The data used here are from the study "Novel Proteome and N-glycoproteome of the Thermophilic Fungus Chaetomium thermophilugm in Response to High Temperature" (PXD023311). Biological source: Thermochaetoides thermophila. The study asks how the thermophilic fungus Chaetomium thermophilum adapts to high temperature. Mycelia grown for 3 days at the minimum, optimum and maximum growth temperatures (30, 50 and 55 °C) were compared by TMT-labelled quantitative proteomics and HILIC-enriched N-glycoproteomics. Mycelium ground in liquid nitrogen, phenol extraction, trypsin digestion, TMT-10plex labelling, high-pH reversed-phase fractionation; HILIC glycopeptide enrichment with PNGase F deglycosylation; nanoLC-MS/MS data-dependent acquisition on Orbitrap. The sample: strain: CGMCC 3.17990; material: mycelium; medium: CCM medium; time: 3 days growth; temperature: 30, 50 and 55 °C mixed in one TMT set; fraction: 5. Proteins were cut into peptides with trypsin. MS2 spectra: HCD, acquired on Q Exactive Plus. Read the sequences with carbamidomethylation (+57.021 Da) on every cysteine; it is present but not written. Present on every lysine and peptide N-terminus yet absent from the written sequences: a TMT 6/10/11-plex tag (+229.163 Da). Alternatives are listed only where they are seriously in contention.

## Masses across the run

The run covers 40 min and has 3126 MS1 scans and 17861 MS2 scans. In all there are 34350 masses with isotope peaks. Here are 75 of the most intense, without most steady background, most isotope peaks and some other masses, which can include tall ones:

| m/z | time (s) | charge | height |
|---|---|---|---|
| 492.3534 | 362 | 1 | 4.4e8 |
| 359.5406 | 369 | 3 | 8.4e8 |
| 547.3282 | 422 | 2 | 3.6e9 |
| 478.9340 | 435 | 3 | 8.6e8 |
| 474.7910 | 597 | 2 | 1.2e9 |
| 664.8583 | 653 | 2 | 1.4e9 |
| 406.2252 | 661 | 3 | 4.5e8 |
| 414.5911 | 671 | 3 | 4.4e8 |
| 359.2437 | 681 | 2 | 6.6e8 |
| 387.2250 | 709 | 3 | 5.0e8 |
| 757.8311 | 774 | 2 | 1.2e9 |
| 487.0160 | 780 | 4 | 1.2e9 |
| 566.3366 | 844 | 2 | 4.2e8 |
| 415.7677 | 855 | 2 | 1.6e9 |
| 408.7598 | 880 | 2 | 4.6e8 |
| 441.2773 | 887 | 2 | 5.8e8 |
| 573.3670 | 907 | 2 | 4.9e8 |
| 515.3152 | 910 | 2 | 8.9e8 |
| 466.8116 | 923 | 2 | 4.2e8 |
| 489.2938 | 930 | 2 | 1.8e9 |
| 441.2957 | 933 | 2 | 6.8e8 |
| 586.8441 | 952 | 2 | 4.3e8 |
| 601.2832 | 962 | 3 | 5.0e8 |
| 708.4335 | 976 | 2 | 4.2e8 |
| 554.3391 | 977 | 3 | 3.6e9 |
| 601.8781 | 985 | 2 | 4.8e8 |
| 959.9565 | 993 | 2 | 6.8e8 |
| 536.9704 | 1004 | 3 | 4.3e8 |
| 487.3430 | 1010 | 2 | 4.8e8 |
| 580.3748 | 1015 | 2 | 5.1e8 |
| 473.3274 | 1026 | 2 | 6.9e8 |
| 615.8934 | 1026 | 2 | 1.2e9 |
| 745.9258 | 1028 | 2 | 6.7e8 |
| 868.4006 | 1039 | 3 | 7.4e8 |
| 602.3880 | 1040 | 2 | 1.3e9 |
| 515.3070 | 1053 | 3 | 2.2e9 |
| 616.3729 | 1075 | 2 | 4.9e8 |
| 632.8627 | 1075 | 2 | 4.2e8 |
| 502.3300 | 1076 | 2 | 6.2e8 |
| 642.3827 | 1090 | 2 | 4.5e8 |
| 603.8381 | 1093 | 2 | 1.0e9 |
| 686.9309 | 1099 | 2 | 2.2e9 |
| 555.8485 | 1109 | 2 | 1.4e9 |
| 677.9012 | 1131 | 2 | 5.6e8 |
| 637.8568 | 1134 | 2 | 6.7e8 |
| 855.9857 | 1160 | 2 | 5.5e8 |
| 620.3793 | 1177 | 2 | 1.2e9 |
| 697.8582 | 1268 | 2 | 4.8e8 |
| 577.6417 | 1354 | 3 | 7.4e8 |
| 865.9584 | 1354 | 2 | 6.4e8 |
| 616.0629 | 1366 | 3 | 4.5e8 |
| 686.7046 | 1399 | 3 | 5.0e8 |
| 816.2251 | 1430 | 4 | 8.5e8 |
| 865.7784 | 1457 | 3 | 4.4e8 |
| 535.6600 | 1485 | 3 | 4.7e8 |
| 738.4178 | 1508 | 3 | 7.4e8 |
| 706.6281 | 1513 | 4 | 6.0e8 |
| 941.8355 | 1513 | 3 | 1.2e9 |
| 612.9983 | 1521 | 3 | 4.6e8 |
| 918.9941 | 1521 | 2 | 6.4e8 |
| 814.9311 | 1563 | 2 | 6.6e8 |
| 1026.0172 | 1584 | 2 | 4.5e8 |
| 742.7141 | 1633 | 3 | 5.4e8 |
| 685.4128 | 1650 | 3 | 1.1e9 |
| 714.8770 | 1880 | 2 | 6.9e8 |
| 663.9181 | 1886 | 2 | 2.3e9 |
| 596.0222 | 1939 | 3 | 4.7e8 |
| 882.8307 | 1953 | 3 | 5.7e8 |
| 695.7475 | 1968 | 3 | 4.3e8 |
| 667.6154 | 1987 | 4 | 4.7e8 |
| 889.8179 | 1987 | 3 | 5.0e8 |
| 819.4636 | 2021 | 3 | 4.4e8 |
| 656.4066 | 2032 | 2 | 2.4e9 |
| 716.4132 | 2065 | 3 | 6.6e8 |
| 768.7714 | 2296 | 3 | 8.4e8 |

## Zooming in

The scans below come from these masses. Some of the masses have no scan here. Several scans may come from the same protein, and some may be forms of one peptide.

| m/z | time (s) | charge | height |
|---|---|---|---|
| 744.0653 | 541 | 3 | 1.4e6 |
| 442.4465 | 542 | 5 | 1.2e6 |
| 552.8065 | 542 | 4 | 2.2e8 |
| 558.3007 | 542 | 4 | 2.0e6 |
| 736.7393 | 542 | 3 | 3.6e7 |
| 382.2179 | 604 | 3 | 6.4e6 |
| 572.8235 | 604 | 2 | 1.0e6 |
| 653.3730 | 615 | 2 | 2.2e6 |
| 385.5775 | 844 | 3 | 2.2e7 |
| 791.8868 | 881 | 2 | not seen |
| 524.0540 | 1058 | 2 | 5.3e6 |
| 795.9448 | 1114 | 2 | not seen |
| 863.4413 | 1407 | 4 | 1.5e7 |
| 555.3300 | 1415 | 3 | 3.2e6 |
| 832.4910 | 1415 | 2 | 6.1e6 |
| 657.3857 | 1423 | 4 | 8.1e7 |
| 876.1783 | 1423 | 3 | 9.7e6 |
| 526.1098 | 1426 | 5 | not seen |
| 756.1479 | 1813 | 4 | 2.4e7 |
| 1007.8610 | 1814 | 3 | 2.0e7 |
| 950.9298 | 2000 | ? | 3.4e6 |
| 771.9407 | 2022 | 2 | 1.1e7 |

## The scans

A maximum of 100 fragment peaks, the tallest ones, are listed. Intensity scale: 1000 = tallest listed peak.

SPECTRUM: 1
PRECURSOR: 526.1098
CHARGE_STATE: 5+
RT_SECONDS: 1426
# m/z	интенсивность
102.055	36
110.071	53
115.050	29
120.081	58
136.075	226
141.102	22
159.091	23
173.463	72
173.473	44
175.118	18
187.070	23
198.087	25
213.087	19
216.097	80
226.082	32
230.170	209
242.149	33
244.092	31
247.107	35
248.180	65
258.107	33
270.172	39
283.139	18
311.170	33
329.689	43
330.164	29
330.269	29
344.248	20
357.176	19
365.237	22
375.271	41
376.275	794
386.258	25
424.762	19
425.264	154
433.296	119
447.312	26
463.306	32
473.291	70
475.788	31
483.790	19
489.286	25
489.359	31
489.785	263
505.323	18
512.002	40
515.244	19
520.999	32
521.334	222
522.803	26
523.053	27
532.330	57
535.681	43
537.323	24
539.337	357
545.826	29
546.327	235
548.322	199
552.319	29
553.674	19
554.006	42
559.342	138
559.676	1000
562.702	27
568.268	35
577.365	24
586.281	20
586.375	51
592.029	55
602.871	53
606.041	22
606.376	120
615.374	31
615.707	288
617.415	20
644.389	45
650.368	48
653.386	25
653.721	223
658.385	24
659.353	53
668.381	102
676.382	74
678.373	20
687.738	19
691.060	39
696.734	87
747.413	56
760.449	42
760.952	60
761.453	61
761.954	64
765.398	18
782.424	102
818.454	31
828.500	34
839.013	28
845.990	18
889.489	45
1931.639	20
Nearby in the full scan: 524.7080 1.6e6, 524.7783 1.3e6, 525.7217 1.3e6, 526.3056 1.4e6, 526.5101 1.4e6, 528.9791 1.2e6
Leading candidate: KFDELLKDPANEYK
Certainty: 0.99
From: trimethyllysine dioxygenase (CTHT_0067480, G0SGT3, Chaetomium thermophilum)
Marked peaks: 559.676: b8 3+, 376.275: y1, 539.337: y2, 615.707: b10 3+, 489.785: b4 2+, 546.327: b5 2+, 136.075: imm(Y), 653.721: b11 3+, 521.334: b7 3+, 230.170: whole tag, 425.264: b3 2+, 668.381: y3, 782.424: y4, 696.734: b12 3+, 216.097: internal-NE-CO, 473.291: internal-KD, 120.081: imm(F), 592.029: b9 3+, 602.871: b6 2+, 586.375: internal-LKD, 650.368: y3-H2O, 270.172: y2 2+, 102.055: imm(E), 226.082: internal-NE-H2O, 244.092: internal-NE, 839.013: b8 2+, 537.323: b5-H2O 2+, 213.087: internal-DP, 765.398: y4-NH3, 283.139: internal-PAN

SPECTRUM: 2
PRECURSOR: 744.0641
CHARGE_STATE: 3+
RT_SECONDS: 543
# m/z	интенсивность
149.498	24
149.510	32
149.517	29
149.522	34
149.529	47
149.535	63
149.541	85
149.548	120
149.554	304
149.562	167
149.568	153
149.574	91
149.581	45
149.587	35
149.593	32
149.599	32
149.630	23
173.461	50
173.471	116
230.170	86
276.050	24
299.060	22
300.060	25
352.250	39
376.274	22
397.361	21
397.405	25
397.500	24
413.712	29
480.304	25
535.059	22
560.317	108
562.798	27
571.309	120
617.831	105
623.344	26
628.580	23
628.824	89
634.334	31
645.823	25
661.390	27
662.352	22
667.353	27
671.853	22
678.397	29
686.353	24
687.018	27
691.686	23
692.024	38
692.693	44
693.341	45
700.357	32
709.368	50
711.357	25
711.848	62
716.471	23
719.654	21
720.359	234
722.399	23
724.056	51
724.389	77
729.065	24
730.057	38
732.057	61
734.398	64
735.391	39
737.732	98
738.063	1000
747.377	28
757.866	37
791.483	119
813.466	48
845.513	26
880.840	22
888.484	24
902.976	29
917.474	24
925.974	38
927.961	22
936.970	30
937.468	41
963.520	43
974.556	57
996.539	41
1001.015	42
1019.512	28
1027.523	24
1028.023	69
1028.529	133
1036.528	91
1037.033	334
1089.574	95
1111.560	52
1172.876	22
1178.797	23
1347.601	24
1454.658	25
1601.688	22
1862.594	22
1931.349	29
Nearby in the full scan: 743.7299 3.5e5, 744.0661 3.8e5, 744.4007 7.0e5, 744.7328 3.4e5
Leading candidate: KEEEDRGDISGSAK plus a sodium ion in place of a proton (+21.982 Da), site not determined
Certainty: 0.90
From: Ran-specific GTPase-activating protein 1-like protein (CTHT_0026550, G0S6K6, Chaetomium thermophilum)
Marked peaks: 738.063: prec-H2O 3+, 720.359: b8 2+, 791.483: y6, 560.317: y9 2+, 628.824: y10 2+, 230.170: whole tag, 711.848: b8-NH3 2+, 974.556: b4, 1111.560: b5, 693.341: y11 2+, 963.520: y8, 757.866: y12 2+, 634.334: b6 2+, 678.397: y5, 845.513: b3, 711.357: b8-H2O 2+, 888.484: y7-H2O, 716.471: b2, 376.274: y1, 927.961: b13 2+

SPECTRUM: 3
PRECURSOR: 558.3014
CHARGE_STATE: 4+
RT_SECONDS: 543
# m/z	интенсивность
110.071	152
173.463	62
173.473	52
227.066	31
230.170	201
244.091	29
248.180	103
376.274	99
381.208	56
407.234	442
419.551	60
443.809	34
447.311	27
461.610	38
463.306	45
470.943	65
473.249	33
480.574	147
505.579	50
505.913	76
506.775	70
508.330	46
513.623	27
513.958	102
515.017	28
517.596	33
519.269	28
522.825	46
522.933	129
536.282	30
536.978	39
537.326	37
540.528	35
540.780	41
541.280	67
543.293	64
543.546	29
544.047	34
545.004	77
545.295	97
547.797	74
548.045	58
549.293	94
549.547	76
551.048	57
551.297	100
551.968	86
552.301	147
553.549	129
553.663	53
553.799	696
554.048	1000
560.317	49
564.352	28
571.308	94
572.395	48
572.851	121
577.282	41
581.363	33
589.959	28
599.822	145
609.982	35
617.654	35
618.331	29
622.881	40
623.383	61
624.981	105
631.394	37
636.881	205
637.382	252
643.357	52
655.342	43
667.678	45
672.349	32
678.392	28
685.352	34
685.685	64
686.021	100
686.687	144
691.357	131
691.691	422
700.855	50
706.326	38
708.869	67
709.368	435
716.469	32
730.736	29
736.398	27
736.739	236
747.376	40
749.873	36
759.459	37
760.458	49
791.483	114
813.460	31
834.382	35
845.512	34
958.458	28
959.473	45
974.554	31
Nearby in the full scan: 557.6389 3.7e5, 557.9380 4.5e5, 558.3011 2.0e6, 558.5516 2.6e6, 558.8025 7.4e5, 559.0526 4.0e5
Leading candidate: unassigned

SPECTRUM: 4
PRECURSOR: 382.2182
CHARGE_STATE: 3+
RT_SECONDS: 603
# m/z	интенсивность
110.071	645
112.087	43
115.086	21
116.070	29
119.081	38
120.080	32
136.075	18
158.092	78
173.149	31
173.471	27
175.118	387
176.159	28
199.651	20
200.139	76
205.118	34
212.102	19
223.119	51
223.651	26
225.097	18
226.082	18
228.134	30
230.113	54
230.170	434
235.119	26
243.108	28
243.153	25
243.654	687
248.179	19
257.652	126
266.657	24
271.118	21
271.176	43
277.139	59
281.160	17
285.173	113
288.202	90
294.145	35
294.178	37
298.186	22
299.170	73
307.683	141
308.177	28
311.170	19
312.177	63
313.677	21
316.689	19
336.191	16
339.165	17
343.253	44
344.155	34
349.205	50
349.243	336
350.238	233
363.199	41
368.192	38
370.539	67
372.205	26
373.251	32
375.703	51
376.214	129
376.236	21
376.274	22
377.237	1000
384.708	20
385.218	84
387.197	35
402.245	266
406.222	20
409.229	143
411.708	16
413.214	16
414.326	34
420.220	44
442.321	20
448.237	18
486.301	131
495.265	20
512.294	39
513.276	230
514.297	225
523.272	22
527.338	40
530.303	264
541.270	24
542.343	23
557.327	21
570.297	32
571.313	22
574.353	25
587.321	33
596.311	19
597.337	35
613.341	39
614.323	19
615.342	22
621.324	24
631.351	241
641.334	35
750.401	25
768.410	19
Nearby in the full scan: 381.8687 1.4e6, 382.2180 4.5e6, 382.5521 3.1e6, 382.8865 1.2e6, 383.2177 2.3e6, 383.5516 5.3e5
Leading candidate: FHTQNIR
Certainty: 0.99
From: alpha-1,2-Mannosidase (CTHT_0054060, G0SBM0, Chaetomium thermophilum)
Marked peaks: 377.237: b1, 110.071: imm(H), 230.170: whole tag, 175.118: y1, 349.243: a1, 402.245: y3, 530.303: y4, 631.351: y5, 513.276: y4-NH3, 514.297: b2, 486.301: a2, 376.214: prec-H2O 3+, 257.652: b2 2+, 288.202: y2, 385.218: y3-NH3, 158.092: y1-NH3, 200.139: internal-NI-CO, 299.170: b3-H2O 2+, 230.113: internal-TQ, 375.703: y6-H2O 2+, 420.220: b5-H2O 2+, 112.087: imm(R-NH3), 271.176: y2-NH3, 363.199: b4-H2O 2+, 613.341: y5-H2O, 512.294: y4-H2O, 597.337: b3-H2O, 344.155: internal-TQN, 120.080: imm(F), 228.134: internal-NI, 243.108: internal-QN, 308.177: b3 2+, 372.205: b4 2+, 750.401: y6-H2O, 615.342: b3, 384.708: y6 2+, 212.102: internal-TQ-H2O, 614.323: y5-NH3, 768.410: y6

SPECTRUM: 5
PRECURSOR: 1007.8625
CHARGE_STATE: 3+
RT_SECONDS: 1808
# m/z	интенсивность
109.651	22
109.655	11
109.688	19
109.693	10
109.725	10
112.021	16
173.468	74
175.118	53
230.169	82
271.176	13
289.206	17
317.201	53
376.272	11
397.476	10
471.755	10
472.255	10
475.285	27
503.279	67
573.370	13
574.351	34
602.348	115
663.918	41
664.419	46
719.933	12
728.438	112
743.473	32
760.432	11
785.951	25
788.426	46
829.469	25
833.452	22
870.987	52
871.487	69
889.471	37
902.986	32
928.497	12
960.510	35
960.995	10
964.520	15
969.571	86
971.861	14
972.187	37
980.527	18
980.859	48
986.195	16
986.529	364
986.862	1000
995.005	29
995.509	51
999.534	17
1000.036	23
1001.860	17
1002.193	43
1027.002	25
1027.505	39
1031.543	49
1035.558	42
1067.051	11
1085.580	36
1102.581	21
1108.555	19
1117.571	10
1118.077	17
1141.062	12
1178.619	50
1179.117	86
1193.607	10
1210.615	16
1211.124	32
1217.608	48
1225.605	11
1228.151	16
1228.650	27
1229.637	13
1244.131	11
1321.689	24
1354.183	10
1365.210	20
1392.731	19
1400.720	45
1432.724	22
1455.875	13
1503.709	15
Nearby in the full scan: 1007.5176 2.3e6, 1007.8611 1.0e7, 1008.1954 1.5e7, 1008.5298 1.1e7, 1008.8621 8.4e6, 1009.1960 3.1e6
Leading candidate: SWVWTAAADM(+15.99)SDEKPEAVTLAIR
Certainty: 0.99
From: Ran-specific GTPase-activating protein 1-like protein (CTHT_0026550, G0S6K6, Chaetomium thermophilum)
Marked peaks: 986.862: prec-CH4SO 3+ 13C, 986.529: prec-CH4SO 3+, 602.348: b3, 728.438: y11 2+, 1179.117: y20-CH4SO 2+ 13C, 969.571: y9, 230.169: whole tag, 871.487: y14-CH4SO 2+ 13C, 503.279: b2, 175.118: y1, 317.201: b1, 870.987: y14-CH4SO 2+, 1178.619: y20-CH4SO 2+, 1031.543: b7, 1217.608: b9, 664.419: y10 2+ 13C, 788.426: b4, 1002.193: prec-NH3 3+, 663.918: y10 2+, 1027.505: b14 2+ 13C, 889.471: b5, 1085.580: y19-CH4SO 2+, 960.510: b6, 574.351: a3, 902.986: y14 2+, 1211.124: y20 2+ 13C, 743.473: y7, 475.285: a2, 1027.002: b14 2+, 785.951: y12 2+, 829.469: y13 2+, 1102.581: b8, 289.206: a1, 1118.077: y19 2+ 13C, 1001.860: prec-H2O 3+, 1210.615: y20 2+, 573.370: y5, 271.176: y2-NH3, 1455.875: y11, 760.432: a4, 1067.051: y18 2+, 1117.571: y19 2+

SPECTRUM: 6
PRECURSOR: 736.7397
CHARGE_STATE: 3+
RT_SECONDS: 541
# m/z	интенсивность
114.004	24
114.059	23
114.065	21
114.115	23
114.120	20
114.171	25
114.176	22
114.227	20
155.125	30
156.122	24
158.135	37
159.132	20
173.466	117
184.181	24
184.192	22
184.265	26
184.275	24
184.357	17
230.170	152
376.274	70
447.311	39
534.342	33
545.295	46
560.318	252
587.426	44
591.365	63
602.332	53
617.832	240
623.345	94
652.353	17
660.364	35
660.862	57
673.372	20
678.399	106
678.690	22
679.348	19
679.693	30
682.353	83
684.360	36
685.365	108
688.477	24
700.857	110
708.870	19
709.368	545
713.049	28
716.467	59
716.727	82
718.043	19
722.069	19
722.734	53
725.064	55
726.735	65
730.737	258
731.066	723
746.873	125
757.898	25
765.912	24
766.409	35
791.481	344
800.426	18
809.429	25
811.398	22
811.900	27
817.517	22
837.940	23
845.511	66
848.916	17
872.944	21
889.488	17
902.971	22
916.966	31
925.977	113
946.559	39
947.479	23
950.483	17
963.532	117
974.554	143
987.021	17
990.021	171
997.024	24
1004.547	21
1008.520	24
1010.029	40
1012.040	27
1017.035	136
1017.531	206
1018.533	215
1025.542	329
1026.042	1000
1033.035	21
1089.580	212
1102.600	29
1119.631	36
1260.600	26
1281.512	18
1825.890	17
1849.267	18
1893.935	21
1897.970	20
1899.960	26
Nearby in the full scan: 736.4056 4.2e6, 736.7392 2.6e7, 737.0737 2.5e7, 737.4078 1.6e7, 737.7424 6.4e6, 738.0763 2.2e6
Against scan 2, this peptide measures about 21.97 Da lighter. The peaks in common include scan 2's b2, b3, b4, y1, y5, y6, y8 and y9 2+. Moved by the same mass, divided by the ion's charge: that scan's b5 to 1089.580, b6 2+ to 623.345, b8 2+ to 709.368, b13 2+ to 916.966, y10 2+ to 617.832.
Leading candidate: KEEEDRGDISGSAK
Certainty: 0.99
From: Ran-specific GTPase-activating protein 1-like protein (CTHT_0026550, G0S6K6, Chaetomium thermophilum)
Marked peaks: 731.066: prec-NH3 3+, 709.368: b8 2+, 791.481: y6, 730.737: prec-H2O 3+, 560.318: y9 2+, 617.832: y10 2+, 1089.580: b5, 230.170: whole tag, 974.554: b4, 746.873: y12 2+, 963.532: y8, 700.857: b8-NH3 2+, 678.399: y5, 623.345: b6 2+, 682.353: y11 2+, 376.274: y1, 845.511: b3, 591.365: y4, 716.467: b2, 545.295: b5 2+, 587.426: b1, 447.311: y2, 946.559: a4, 1119.631: y9, 766.409: b9 2+ 13C, 534.342: y3, 916.966: b13 2+, 1102.600: y9-NH3, 811.900: y13 2+ 13C, 809.429: b10 2+, 688.477: a2, 765.912: b9 2+, 837.940: b11 2+, 811.398: y13 2+, 817.517: a3, 872.944: b12-NH3 2+, 800.426: b10-H2O 2+, 889.488: y7-NH3

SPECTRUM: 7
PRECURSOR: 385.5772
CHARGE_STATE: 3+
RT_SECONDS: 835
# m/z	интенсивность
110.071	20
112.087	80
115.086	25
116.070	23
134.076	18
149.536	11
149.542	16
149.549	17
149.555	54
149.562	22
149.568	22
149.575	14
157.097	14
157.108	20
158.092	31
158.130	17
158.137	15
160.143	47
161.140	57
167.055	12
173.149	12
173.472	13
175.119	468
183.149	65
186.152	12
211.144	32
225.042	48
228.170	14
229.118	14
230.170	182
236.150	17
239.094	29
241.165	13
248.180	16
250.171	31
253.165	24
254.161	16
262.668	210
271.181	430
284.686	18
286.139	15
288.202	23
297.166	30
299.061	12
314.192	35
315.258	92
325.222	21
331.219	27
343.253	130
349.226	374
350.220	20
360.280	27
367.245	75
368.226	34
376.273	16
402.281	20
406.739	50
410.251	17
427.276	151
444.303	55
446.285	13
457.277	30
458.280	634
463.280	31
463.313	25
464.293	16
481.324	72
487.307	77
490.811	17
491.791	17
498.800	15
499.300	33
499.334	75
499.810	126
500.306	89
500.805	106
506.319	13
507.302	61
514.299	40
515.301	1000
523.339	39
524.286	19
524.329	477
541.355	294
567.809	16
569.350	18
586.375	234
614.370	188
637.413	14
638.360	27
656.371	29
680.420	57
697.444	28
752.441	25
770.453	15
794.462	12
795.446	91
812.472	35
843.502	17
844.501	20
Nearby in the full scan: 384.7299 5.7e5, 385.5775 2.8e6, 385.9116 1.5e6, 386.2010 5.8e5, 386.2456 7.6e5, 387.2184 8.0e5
Leading candidate: TSVPPRLR
Certainty: 0.20
Could also be: TSPVPRLR, probability 0.10; other, probability 0.70
From: Uncharacterized protein (CTHT_0063850, G0SEI3, Chaetomium thermophilum), if the peptide is right
Marked peaks, assuming the first: 524.329: y4-NH3, 175.119: y1, 271.181: y4 2+, 541.355: y4, 586.375: a4, 262.668: y4-NH3 2+, 614.370: b4, 230.170: whole tag, 427.276: y3-NH3, 112.087: imm(R-NH3), 367.245: internal-PRL, 444.303: y3, 158.092: y1-NH3, 331.219: b1, 288.202: y2, 157.108: y1-H2O, 490.811: b7 2+, 464.293: internal-PPRL

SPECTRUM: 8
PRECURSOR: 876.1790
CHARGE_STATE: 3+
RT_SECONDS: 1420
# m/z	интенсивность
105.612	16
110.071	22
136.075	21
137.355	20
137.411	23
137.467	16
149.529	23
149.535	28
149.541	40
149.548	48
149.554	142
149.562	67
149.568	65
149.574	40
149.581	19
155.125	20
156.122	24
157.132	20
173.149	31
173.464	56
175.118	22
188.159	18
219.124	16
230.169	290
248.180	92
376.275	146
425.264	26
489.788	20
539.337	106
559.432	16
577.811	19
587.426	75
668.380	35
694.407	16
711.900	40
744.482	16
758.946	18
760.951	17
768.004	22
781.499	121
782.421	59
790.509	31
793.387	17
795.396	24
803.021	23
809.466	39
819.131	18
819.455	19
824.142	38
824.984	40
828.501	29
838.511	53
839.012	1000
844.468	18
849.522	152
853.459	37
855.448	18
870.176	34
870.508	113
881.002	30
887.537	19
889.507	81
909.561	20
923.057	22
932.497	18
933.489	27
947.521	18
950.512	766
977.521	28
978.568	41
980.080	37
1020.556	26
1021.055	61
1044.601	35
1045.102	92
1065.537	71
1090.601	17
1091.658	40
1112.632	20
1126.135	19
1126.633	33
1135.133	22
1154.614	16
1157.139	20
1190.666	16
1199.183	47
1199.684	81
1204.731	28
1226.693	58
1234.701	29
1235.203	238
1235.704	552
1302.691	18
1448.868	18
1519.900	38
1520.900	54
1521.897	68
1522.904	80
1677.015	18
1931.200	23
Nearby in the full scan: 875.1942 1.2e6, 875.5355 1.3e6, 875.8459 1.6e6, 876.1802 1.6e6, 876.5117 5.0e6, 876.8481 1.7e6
The same neutral mass as scan 1, at another charge and at about the same time. The peaks in common include that scan's b3 2+, b4 2+, b8 2+, y1, y2, y3 and y4.
Leading candidate: KFDELLKDPANEYK
Certainty: 0.99
From: trimethyllysine dioxygenase (CTHT_0067480, G0SGT3, Chaetomium thermophilum)
Marked peaks: 839.012: b8 2+, 950.512: y6, 230.169: whole tag, 849.522: b3, 376.275: y1, 781.499: b7 2+, 870.508: prec-NH3 3+, 539.337: y2, 889.507: y11 2+, 587.426: b1, 1065.537: y7, 1021.055: y13 2+ 13C, 782.421: y4, 978.568: b4, 1091.658: b5, 711.900: y8 2+, 824.984: y10 2+, 980.080: b11 2+, 853.459: y5, 668.380: y3, 1044.601: b12 2+, 870.176: prec-H2O 3+, 1126.633: b13 2+ 13C, 881.002: y11-NH3 2+, 1204.731: b6, 933.489: y6-NH3, 425.264: b3 2+, 1020.556: y13 2+, 923.057: b10 2+, 136.075: imm(Y), 489.788: b4 2+, 887.537: b9 2+, 1126.135: b13 2+, 932.497: y6-H2O, 1677.015: b8, 559.432: a1

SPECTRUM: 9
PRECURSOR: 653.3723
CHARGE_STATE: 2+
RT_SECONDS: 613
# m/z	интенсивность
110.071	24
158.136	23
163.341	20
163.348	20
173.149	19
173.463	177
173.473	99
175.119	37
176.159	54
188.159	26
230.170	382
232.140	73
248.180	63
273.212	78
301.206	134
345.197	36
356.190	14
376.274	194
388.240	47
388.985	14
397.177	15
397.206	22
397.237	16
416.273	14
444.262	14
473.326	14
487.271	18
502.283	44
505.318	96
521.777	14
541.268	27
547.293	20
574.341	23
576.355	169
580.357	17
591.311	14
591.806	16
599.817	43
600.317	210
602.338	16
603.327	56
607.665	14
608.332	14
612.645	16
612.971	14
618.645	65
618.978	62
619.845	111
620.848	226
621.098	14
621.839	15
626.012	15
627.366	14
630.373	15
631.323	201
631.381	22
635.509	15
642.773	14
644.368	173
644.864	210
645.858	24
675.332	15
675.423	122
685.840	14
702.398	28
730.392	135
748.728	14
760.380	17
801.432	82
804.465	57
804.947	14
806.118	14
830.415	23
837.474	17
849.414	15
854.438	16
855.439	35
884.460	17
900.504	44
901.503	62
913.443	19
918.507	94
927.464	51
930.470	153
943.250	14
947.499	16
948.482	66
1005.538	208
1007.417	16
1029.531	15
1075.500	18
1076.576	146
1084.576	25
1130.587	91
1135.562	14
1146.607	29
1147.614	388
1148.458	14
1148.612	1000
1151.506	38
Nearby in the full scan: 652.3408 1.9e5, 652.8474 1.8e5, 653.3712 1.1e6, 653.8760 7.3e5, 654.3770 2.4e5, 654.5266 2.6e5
Leading candidate: ASNEVAEK
Certainty: 0.99
From: Glutathione S-transferase-like protein (CTHT_0066360, G0SGH6, Chaetomium thermophilum)
Marked peaks: 230.170: whole tag, 644.864: prec-NH3 2+, 1005.538: y7, 631.323: b4, 376.274: y1, 644.368: prec-H2O 2+, 576.355: y3, 930.470: b7, 730.392: b5, 301.206: b1, 675.423: y4, 505.318: y2, 918.507: y6, 801.432: b6, 273.212: a1, 804.465: y5, 603.327: a4, 388.240: b2, 900.504: y6-H2O, 502.283: b3, 702.398: a5, 913.443: b7-NH3

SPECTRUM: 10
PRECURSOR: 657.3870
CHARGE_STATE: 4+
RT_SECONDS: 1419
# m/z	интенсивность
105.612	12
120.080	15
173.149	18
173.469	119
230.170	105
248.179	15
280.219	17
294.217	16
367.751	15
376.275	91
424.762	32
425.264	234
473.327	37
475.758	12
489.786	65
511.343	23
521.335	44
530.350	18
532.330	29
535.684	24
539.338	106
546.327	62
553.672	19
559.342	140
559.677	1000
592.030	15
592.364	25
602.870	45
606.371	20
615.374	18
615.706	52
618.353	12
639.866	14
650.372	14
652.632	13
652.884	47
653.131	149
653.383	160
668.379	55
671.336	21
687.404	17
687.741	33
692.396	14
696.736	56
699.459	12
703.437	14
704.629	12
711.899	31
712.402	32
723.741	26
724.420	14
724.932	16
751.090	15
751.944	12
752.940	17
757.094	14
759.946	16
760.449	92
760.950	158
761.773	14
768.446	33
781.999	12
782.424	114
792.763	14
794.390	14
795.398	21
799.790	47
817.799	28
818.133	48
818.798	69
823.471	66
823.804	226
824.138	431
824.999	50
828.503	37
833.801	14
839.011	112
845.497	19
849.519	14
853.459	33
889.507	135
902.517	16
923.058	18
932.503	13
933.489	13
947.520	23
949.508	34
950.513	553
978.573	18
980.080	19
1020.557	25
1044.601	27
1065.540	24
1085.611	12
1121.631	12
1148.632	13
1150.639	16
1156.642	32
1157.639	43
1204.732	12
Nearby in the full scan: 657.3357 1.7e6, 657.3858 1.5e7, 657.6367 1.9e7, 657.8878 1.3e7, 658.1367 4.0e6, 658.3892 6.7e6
The same neutral mass as scan 8, at another charge and at about the same time. The peaks in common include that scan's y3, y4, y5, y6, y7, y8 2+, y11 2+ and y13 2+.
Leading candidate: KFDELLKDPANEYK
Certainty: 0.99
From: trimethyllysine dioxygenase (CTHT_0067480, G0SGT3, Chaetomium thermophilum)
Marked peaks: 559.677: b8 3+, 950.513: y6, 425.264: b3 2+, 653.383: prec-NH3 4+ 13C, 653.131: prec-NH3 4+, 889.507: y11 2+, 782.424: y4, 839.011: b8 2+, 539.338: y2, 230.170: whole tag, 376.275: y1, 489.786: b4 2+, 546.327: b5 2+, 696.736: b12 3+, 668.379: y3, 615.706: b10 3+, 652.884: prec-H2O 4+, 602.870: b6 2+, 521.335: b7 3+, 853.459: y5, 768.446: y9 2+, 712.402: y8 2+ 13C, 711.899: y8 2+, 1044.601: b12 2+, 1020.557: y13 2+, 592.364: b9 3+ 13C, 1065.540: y7, 980.080: b11 2+, 978.573: b4, 923.058: b10 2+, 294.217: b1 2+, 367.751: b2 2+, 120.080: imm(F), 751.090: b13 3+, 592.030: b9 3+, 650.372: y3-H2O, 849.519: b3, 933.489: y6-NH3, 932.503: y6-H2O, 1204.732: b6, 475.758: y6 2+, 699.459: internal-LLKD

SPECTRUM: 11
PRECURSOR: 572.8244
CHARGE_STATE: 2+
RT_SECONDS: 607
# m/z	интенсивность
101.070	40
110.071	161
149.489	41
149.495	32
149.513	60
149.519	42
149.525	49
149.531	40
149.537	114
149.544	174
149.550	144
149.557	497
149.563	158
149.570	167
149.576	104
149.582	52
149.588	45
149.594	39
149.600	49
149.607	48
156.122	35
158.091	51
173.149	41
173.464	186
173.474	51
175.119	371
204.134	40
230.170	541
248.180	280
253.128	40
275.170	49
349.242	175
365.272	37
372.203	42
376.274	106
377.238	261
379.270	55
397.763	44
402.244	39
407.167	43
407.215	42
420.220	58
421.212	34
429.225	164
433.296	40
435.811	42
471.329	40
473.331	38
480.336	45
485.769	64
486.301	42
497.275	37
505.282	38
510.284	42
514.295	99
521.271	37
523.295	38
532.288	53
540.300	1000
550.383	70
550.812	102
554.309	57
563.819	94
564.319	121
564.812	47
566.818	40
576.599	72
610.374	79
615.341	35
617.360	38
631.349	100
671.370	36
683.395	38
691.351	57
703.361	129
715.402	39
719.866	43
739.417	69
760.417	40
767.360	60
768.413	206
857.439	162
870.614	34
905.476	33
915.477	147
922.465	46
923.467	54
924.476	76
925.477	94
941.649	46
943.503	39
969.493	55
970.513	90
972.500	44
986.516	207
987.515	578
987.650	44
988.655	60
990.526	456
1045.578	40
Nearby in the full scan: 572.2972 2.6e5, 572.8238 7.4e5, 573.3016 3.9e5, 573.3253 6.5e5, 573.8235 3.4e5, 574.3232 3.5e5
Same neutral mass as scan 4, in a different charge state and at about the same time. Shared peaks include that scan's b1, b2, b3, b4 2+, y1, y3, y5 and y6.
Leading candidate: FHTQNIR
Certainty: 0.95
From: alpha-1,2-Mannosidase (CTHT_0054060, G0SBM0, Chaetomium thermophilum)
Marked peaks: 230.170: whole tag, 175.119: y1, 377.238: b1, 768.413: y6, 349.242: a1, 429.225: b5 2+, 857.439: b5, 110.071: imm(H), 564.319: prec-H2O 2+ 13C, 631.349: y5, 514.295: b2, 563.819: prec-H2O 2+, 970.513: b6, 485.769: b6 2+, 420.220: b5-H2O 2+, 158.091: y1-NH3, 372.203: b4 2+, 486.301: a2, 101.070: imm(Q), 402.244: y3, 615.341: b3

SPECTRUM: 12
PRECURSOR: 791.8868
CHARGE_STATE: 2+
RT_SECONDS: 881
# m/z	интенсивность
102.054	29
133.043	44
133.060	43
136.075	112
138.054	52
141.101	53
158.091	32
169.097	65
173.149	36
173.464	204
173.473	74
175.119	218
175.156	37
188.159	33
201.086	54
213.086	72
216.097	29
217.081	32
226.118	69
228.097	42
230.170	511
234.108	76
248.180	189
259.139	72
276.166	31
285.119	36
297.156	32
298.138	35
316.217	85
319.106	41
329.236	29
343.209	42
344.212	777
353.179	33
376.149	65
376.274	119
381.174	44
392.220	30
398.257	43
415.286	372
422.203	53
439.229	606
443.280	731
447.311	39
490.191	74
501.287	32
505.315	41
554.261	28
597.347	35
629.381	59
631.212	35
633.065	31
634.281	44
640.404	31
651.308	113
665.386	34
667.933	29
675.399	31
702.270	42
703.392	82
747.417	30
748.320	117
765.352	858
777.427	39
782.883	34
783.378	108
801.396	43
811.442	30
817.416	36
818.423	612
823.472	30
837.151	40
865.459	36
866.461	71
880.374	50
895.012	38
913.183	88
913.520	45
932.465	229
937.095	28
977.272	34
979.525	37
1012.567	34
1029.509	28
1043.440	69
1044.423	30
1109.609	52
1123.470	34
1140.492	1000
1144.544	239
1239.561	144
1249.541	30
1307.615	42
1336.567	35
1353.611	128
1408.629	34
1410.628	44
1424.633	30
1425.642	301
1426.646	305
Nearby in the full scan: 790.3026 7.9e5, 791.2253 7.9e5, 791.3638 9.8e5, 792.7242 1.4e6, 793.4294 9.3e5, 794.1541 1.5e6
Leading candidate: NVPYDNPDYTR
Certainty: 0.99
From: trimethyllysine dioxygenase (CTHT_0067480, G0SGT3, Chaetomium thermophilum)
Marked peaks: 1140.492: y9, 765.352: y6, 344.212: b1, 443.280: b2, 818.423: b5, 439.229: y3, 230.170: whole tag, 415.286: a2, 1144.544: b8, 932.465: b6, 175.119: y1, 1239.561: y10, 748.320: y6-NH3, 651.308: y5, 136.075: imm(Y), 783.378: prec-NH3 2+, 316.217: a1, 703.392: b4, 490.191: internal-PYDN, 213.086: internal-PD, 259.139: y2-NH3, 1043.440: y8, 376.149: internal-PYD, 422.203: y3-NH3, 880.374: y7, 634.281: y5-NH3, 801.396: b5-NH3, 1307.615: b9, 702.270: internal-PYDNPD, 782.883: prec-H2O 2+, 1123.470: y9-NH3, 158.091: y1-NH3, 276.166: y2, 675.399: a4, 1029.509: b7, 554.261: y4

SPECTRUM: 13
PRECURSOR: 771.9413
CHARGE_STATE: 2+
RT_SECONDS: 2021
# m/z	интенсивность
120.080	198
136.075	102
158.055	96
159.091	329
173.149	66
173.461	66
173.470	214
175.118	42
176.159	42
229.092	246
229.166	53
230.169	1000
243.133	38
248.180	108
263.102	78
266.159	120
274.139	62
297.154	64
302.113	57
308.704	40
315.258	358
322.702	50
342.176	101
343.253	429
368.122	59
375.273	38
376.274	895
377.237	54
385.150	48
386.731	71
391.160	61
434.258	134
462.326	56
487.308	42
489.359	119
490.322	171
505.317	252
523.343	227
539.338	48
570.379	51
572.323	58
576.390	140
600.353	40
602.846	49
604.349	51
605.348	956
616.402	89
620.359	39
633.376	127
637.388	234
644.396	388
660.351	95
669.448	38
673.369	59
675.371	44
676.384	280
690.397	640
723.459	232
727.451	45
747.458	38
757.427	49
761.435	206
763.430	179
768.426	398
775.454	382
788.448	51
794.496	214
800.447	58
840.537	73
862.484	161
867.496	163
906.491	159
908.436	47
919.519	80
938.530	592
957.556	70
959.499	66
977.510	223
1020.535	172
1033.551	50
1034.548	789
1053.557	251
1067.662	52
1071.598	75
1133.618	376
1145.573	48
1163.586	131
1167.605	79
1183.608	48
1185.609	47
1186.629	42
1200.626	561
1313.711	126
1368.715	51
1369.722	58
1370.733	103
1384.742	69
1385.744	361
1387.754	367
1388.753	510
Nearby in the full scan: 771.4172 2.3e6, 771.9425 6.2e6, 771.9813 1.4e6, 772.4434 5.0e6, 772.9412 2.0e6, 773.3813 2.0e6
Leading candidate: no peptide assigned

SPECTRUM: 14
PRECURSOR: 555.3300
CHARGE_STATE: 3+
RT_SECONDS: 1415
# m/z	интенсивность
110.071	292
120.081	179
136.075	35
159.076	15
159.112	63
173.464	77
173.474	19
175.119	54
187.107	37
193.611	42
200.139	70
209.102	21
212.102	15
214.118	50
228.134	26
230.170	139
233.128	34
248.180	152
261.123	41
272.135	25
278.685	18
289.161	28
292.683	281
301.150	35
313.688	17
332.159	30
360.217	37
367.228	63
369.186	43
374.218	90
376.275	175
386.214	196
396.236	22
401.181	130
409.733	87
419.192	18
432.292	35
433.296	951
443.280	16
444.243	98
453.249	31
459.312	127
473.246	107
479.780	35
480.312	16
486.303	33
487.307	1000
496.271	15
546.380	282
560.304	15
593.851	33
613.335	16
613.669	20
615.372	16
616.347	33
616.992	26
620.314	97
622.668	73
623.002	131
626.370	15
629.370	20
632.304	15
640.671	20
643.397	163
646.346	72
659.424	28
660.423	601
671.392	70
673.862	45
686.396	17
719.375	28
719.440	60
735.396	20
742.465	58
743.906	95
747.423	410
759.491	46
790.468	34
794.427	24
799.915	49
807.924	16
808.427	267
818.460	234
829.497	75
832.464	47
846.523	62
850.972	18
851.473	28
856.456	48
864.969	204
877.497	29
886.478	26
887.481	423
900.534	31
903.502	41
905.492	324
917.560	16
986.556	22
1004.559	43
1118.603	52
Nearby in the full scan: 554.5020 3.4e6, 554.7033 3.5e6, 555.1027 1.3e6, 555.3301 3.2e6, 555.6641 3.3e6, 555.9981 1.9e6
Leading candidate: SGIPYASVNLGK
Certainty: 0.99
From: alpha-1,2-Mannosidase (CTHT_0054060, G0SBM0, Chaetomium thermophilum)
Marked peaks: 487.307: b3, 433.296: y2, 660.423: y4, 887.481: b7-H2O, 747.423: b5, 905.492: b7, 546.380: y3, 818.460: b6, 376.275: y1, 643.397: y4-NH3, 230.170: whole tag, 459.312: a3, 829.497: y6-NH3, 200.139: internal-NL-CO, 159.112: internal-SV-CO, 846.523: y6, 742.465: y5-NH3, 1118.603: b9, 214.118: internal-VN, 759.491: y5, 1004.559: b8, 261.123: internal-PY, 187.107: internal-SV, 136.075: imm(Y), 301.150: internal-SVN, 233.128: internal-PY-CO, 790.468: a6, 900.534: y7-NH3, 332.159: internal-PYA, 877.497: a7, 228.134: internal-NL, 986.556: b8-H2O, 419.192: internal-PYAS, 917.560: y7, 159.076: internal-AS, 632.304: internal-PYASVN

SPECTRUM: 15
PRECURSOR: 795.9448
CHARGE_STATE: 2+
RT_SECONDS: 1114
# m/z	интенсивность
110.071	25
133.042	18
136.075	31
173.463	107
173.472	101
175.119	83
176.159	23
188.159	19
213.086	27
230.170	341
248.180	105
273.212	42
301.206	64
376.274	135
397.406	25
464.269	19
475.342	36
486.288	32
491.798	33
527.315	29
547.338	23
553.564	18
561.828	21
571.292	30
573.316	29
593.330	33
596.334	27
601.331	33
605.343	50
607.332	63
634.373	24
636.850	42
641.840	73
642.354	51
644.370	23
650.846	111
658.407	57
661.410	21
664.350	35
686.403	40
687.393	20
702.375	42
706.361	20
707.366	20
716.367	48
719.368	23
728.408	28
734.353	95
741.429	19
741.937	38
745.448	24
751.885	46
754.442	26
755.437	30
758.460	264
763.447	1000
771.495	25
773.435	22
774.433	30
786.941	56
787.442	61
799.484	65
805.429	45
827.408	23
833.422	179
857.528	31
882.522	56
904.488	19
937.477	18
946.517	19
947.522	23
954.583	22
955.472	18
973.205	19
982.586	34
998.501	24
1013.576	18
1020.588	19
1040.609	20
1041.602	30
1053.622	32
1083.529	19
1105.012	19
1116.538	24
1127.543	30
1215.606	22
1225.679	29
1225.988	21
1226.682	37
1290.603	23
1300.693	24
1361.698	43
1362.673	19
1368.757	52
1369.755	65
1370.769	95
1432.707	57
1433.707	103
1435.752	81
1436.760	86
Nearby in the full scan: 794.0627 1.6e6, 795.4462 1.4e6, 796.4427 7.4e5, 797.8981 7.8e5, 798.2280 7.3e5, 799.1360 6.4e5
Leading candidate: AGQSILM(+15.99)PGTTIR selected as M+1
Certainty: 0.60
Could also be: other, probability 0.40
From: Cellular morphogenesis protein (CTHT_0003490, G0RZM5, Chaetomium thermophilum), if the peptide is right
Marked peaks: 763.447: prec-CH4SO 2+, 230.170: whole tag, 175.119: y1, 799.484: b6, 301.206: b1, 787.442: prec-NH3 2+ 13C, 658.407: a5, 882.522: b7-CH4SO, 786.941: prec-NH3 2+, 273.212: a1, 686.403: b5, 1226.682: y12-CH4SO 13C, 486.288: b3, 1225.679: y12-CH4SO, 573.316: b4, 771.495: a6, 644.370: y6, 947.522: b7 13C, 1040.609: y10-CH4SO, 904.488: y8, 946.517: b7

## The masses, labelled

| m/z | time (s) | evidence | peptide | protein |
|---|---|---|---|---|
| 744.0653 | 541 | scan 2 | KEEEDRGDISGSAK + a sodium ion in place of a proton (+21.982 Da) (site open) | Ran-specific GTPase-activating protein 1-like protein (G0S6K6) |
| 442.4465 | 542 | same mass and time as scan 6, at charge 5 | KEEEDRGDISGSAK | Ran-specific GTPase-activating protein 1-like protein (G0S6K6) |
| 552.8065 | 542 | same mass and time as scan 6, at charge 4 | KEEEDRGDISGSAK | Ran-specific GTPase-activating protein 1-like protein (G0S6K6) |
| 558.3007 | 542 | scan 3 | not assigned | - |
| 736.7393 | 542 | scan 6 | KEEEDRGDISGSAK | Ran-specific GTPase-activating protein 1-like protein (G0S6K6) |
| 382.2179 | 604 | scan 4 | FHTQNIR | alpha-1,2-Mannosidase (G0SBM0) |
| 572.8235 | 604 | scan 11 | FHTQNIR | alpha-1,2-Mannosidase (G0SBM0) |
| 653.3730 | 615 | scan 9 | ASNEVAEK | Glutathione S-transferase-like protein (G0SGH6) |
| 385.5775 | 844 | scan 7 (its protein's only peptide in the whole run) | TSVPPRLR (only a guess) | Uncharacterized protein (G0SEI3), if the peptide is right (rests on one peptide) |
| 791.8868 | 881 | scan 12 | NVPYDNPDYTR | trimethyllysine dioxygenase (G0SGT3) |
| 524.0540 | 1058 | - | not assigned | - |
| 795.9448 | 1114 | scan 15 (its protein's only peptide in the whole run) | AGQSILM(+15.99)PGTTIR selected as M+1 (uncertain) | Cellular morphogenesis protein (G0RZM5), if the peptide is right (rests on one peptide) |
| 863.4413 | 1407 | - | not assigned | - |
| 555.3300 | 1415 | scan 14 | SGIPYASVNLGK | alpha-1,2-Mannosidase (G0SBM0) |
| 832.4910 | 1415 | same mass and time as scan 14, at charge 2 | SGIPYASVNLGK | alpha-1,2-Mannosidase (G0SBM0) |
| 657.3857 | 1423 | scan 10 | KFDELLKDPANEYK | trimethyllysine dioxygenase (G0SGT3) |
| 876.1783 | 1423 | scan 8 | KFDELLKDPANEYK | trimethyllysine dioxygenase (G0SGT3) |
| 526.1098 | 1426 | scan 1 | KFDELLKDPANEYK | trimethyllysine dioxygenase (G0SGT3) |
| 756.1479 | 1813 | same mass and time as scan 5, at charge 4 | SWVWTAAADM(+15.99)SDEKPEAVTLAIR | Ran-specific GTPase-activating protein 1-like protein (G0S6K6) |
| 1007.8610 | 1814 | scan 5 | SWVWTAAADM(+15.99)SDEKPEAVTLAIR | Ran-specific GTPase-activating protein 1-like protein (G0S6K6) |
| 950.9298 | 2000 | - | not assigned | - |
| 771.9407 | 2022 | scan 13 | not assigned | - |

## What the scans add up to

- Scans 1, 8, 10 and 12: 2 peptides of trimethyllysine dioxygenase (CTHT_0067480, G0SGT3, Chaetomium thermophilum). These scans cover residues 236-246 and 408-421 of its 480 residues.
- Scans 2, 5 and 6: 2 peptides of Ran-specific GTPase-activating protein 1-like protein (CTHT_0026550, G0S6K6, Chaetomium thermophilum). These scans cover residues 34-47 and 170-192 of its 240 residues.
- Scans 4, 11 and 14: 2 peptides of alpha-1,2-Mannosidase (CTHT_0054060, G0SBM0, Chaetomium thermophilum). These scans cover residues 401-412 and 481-487 of its 1512 residues.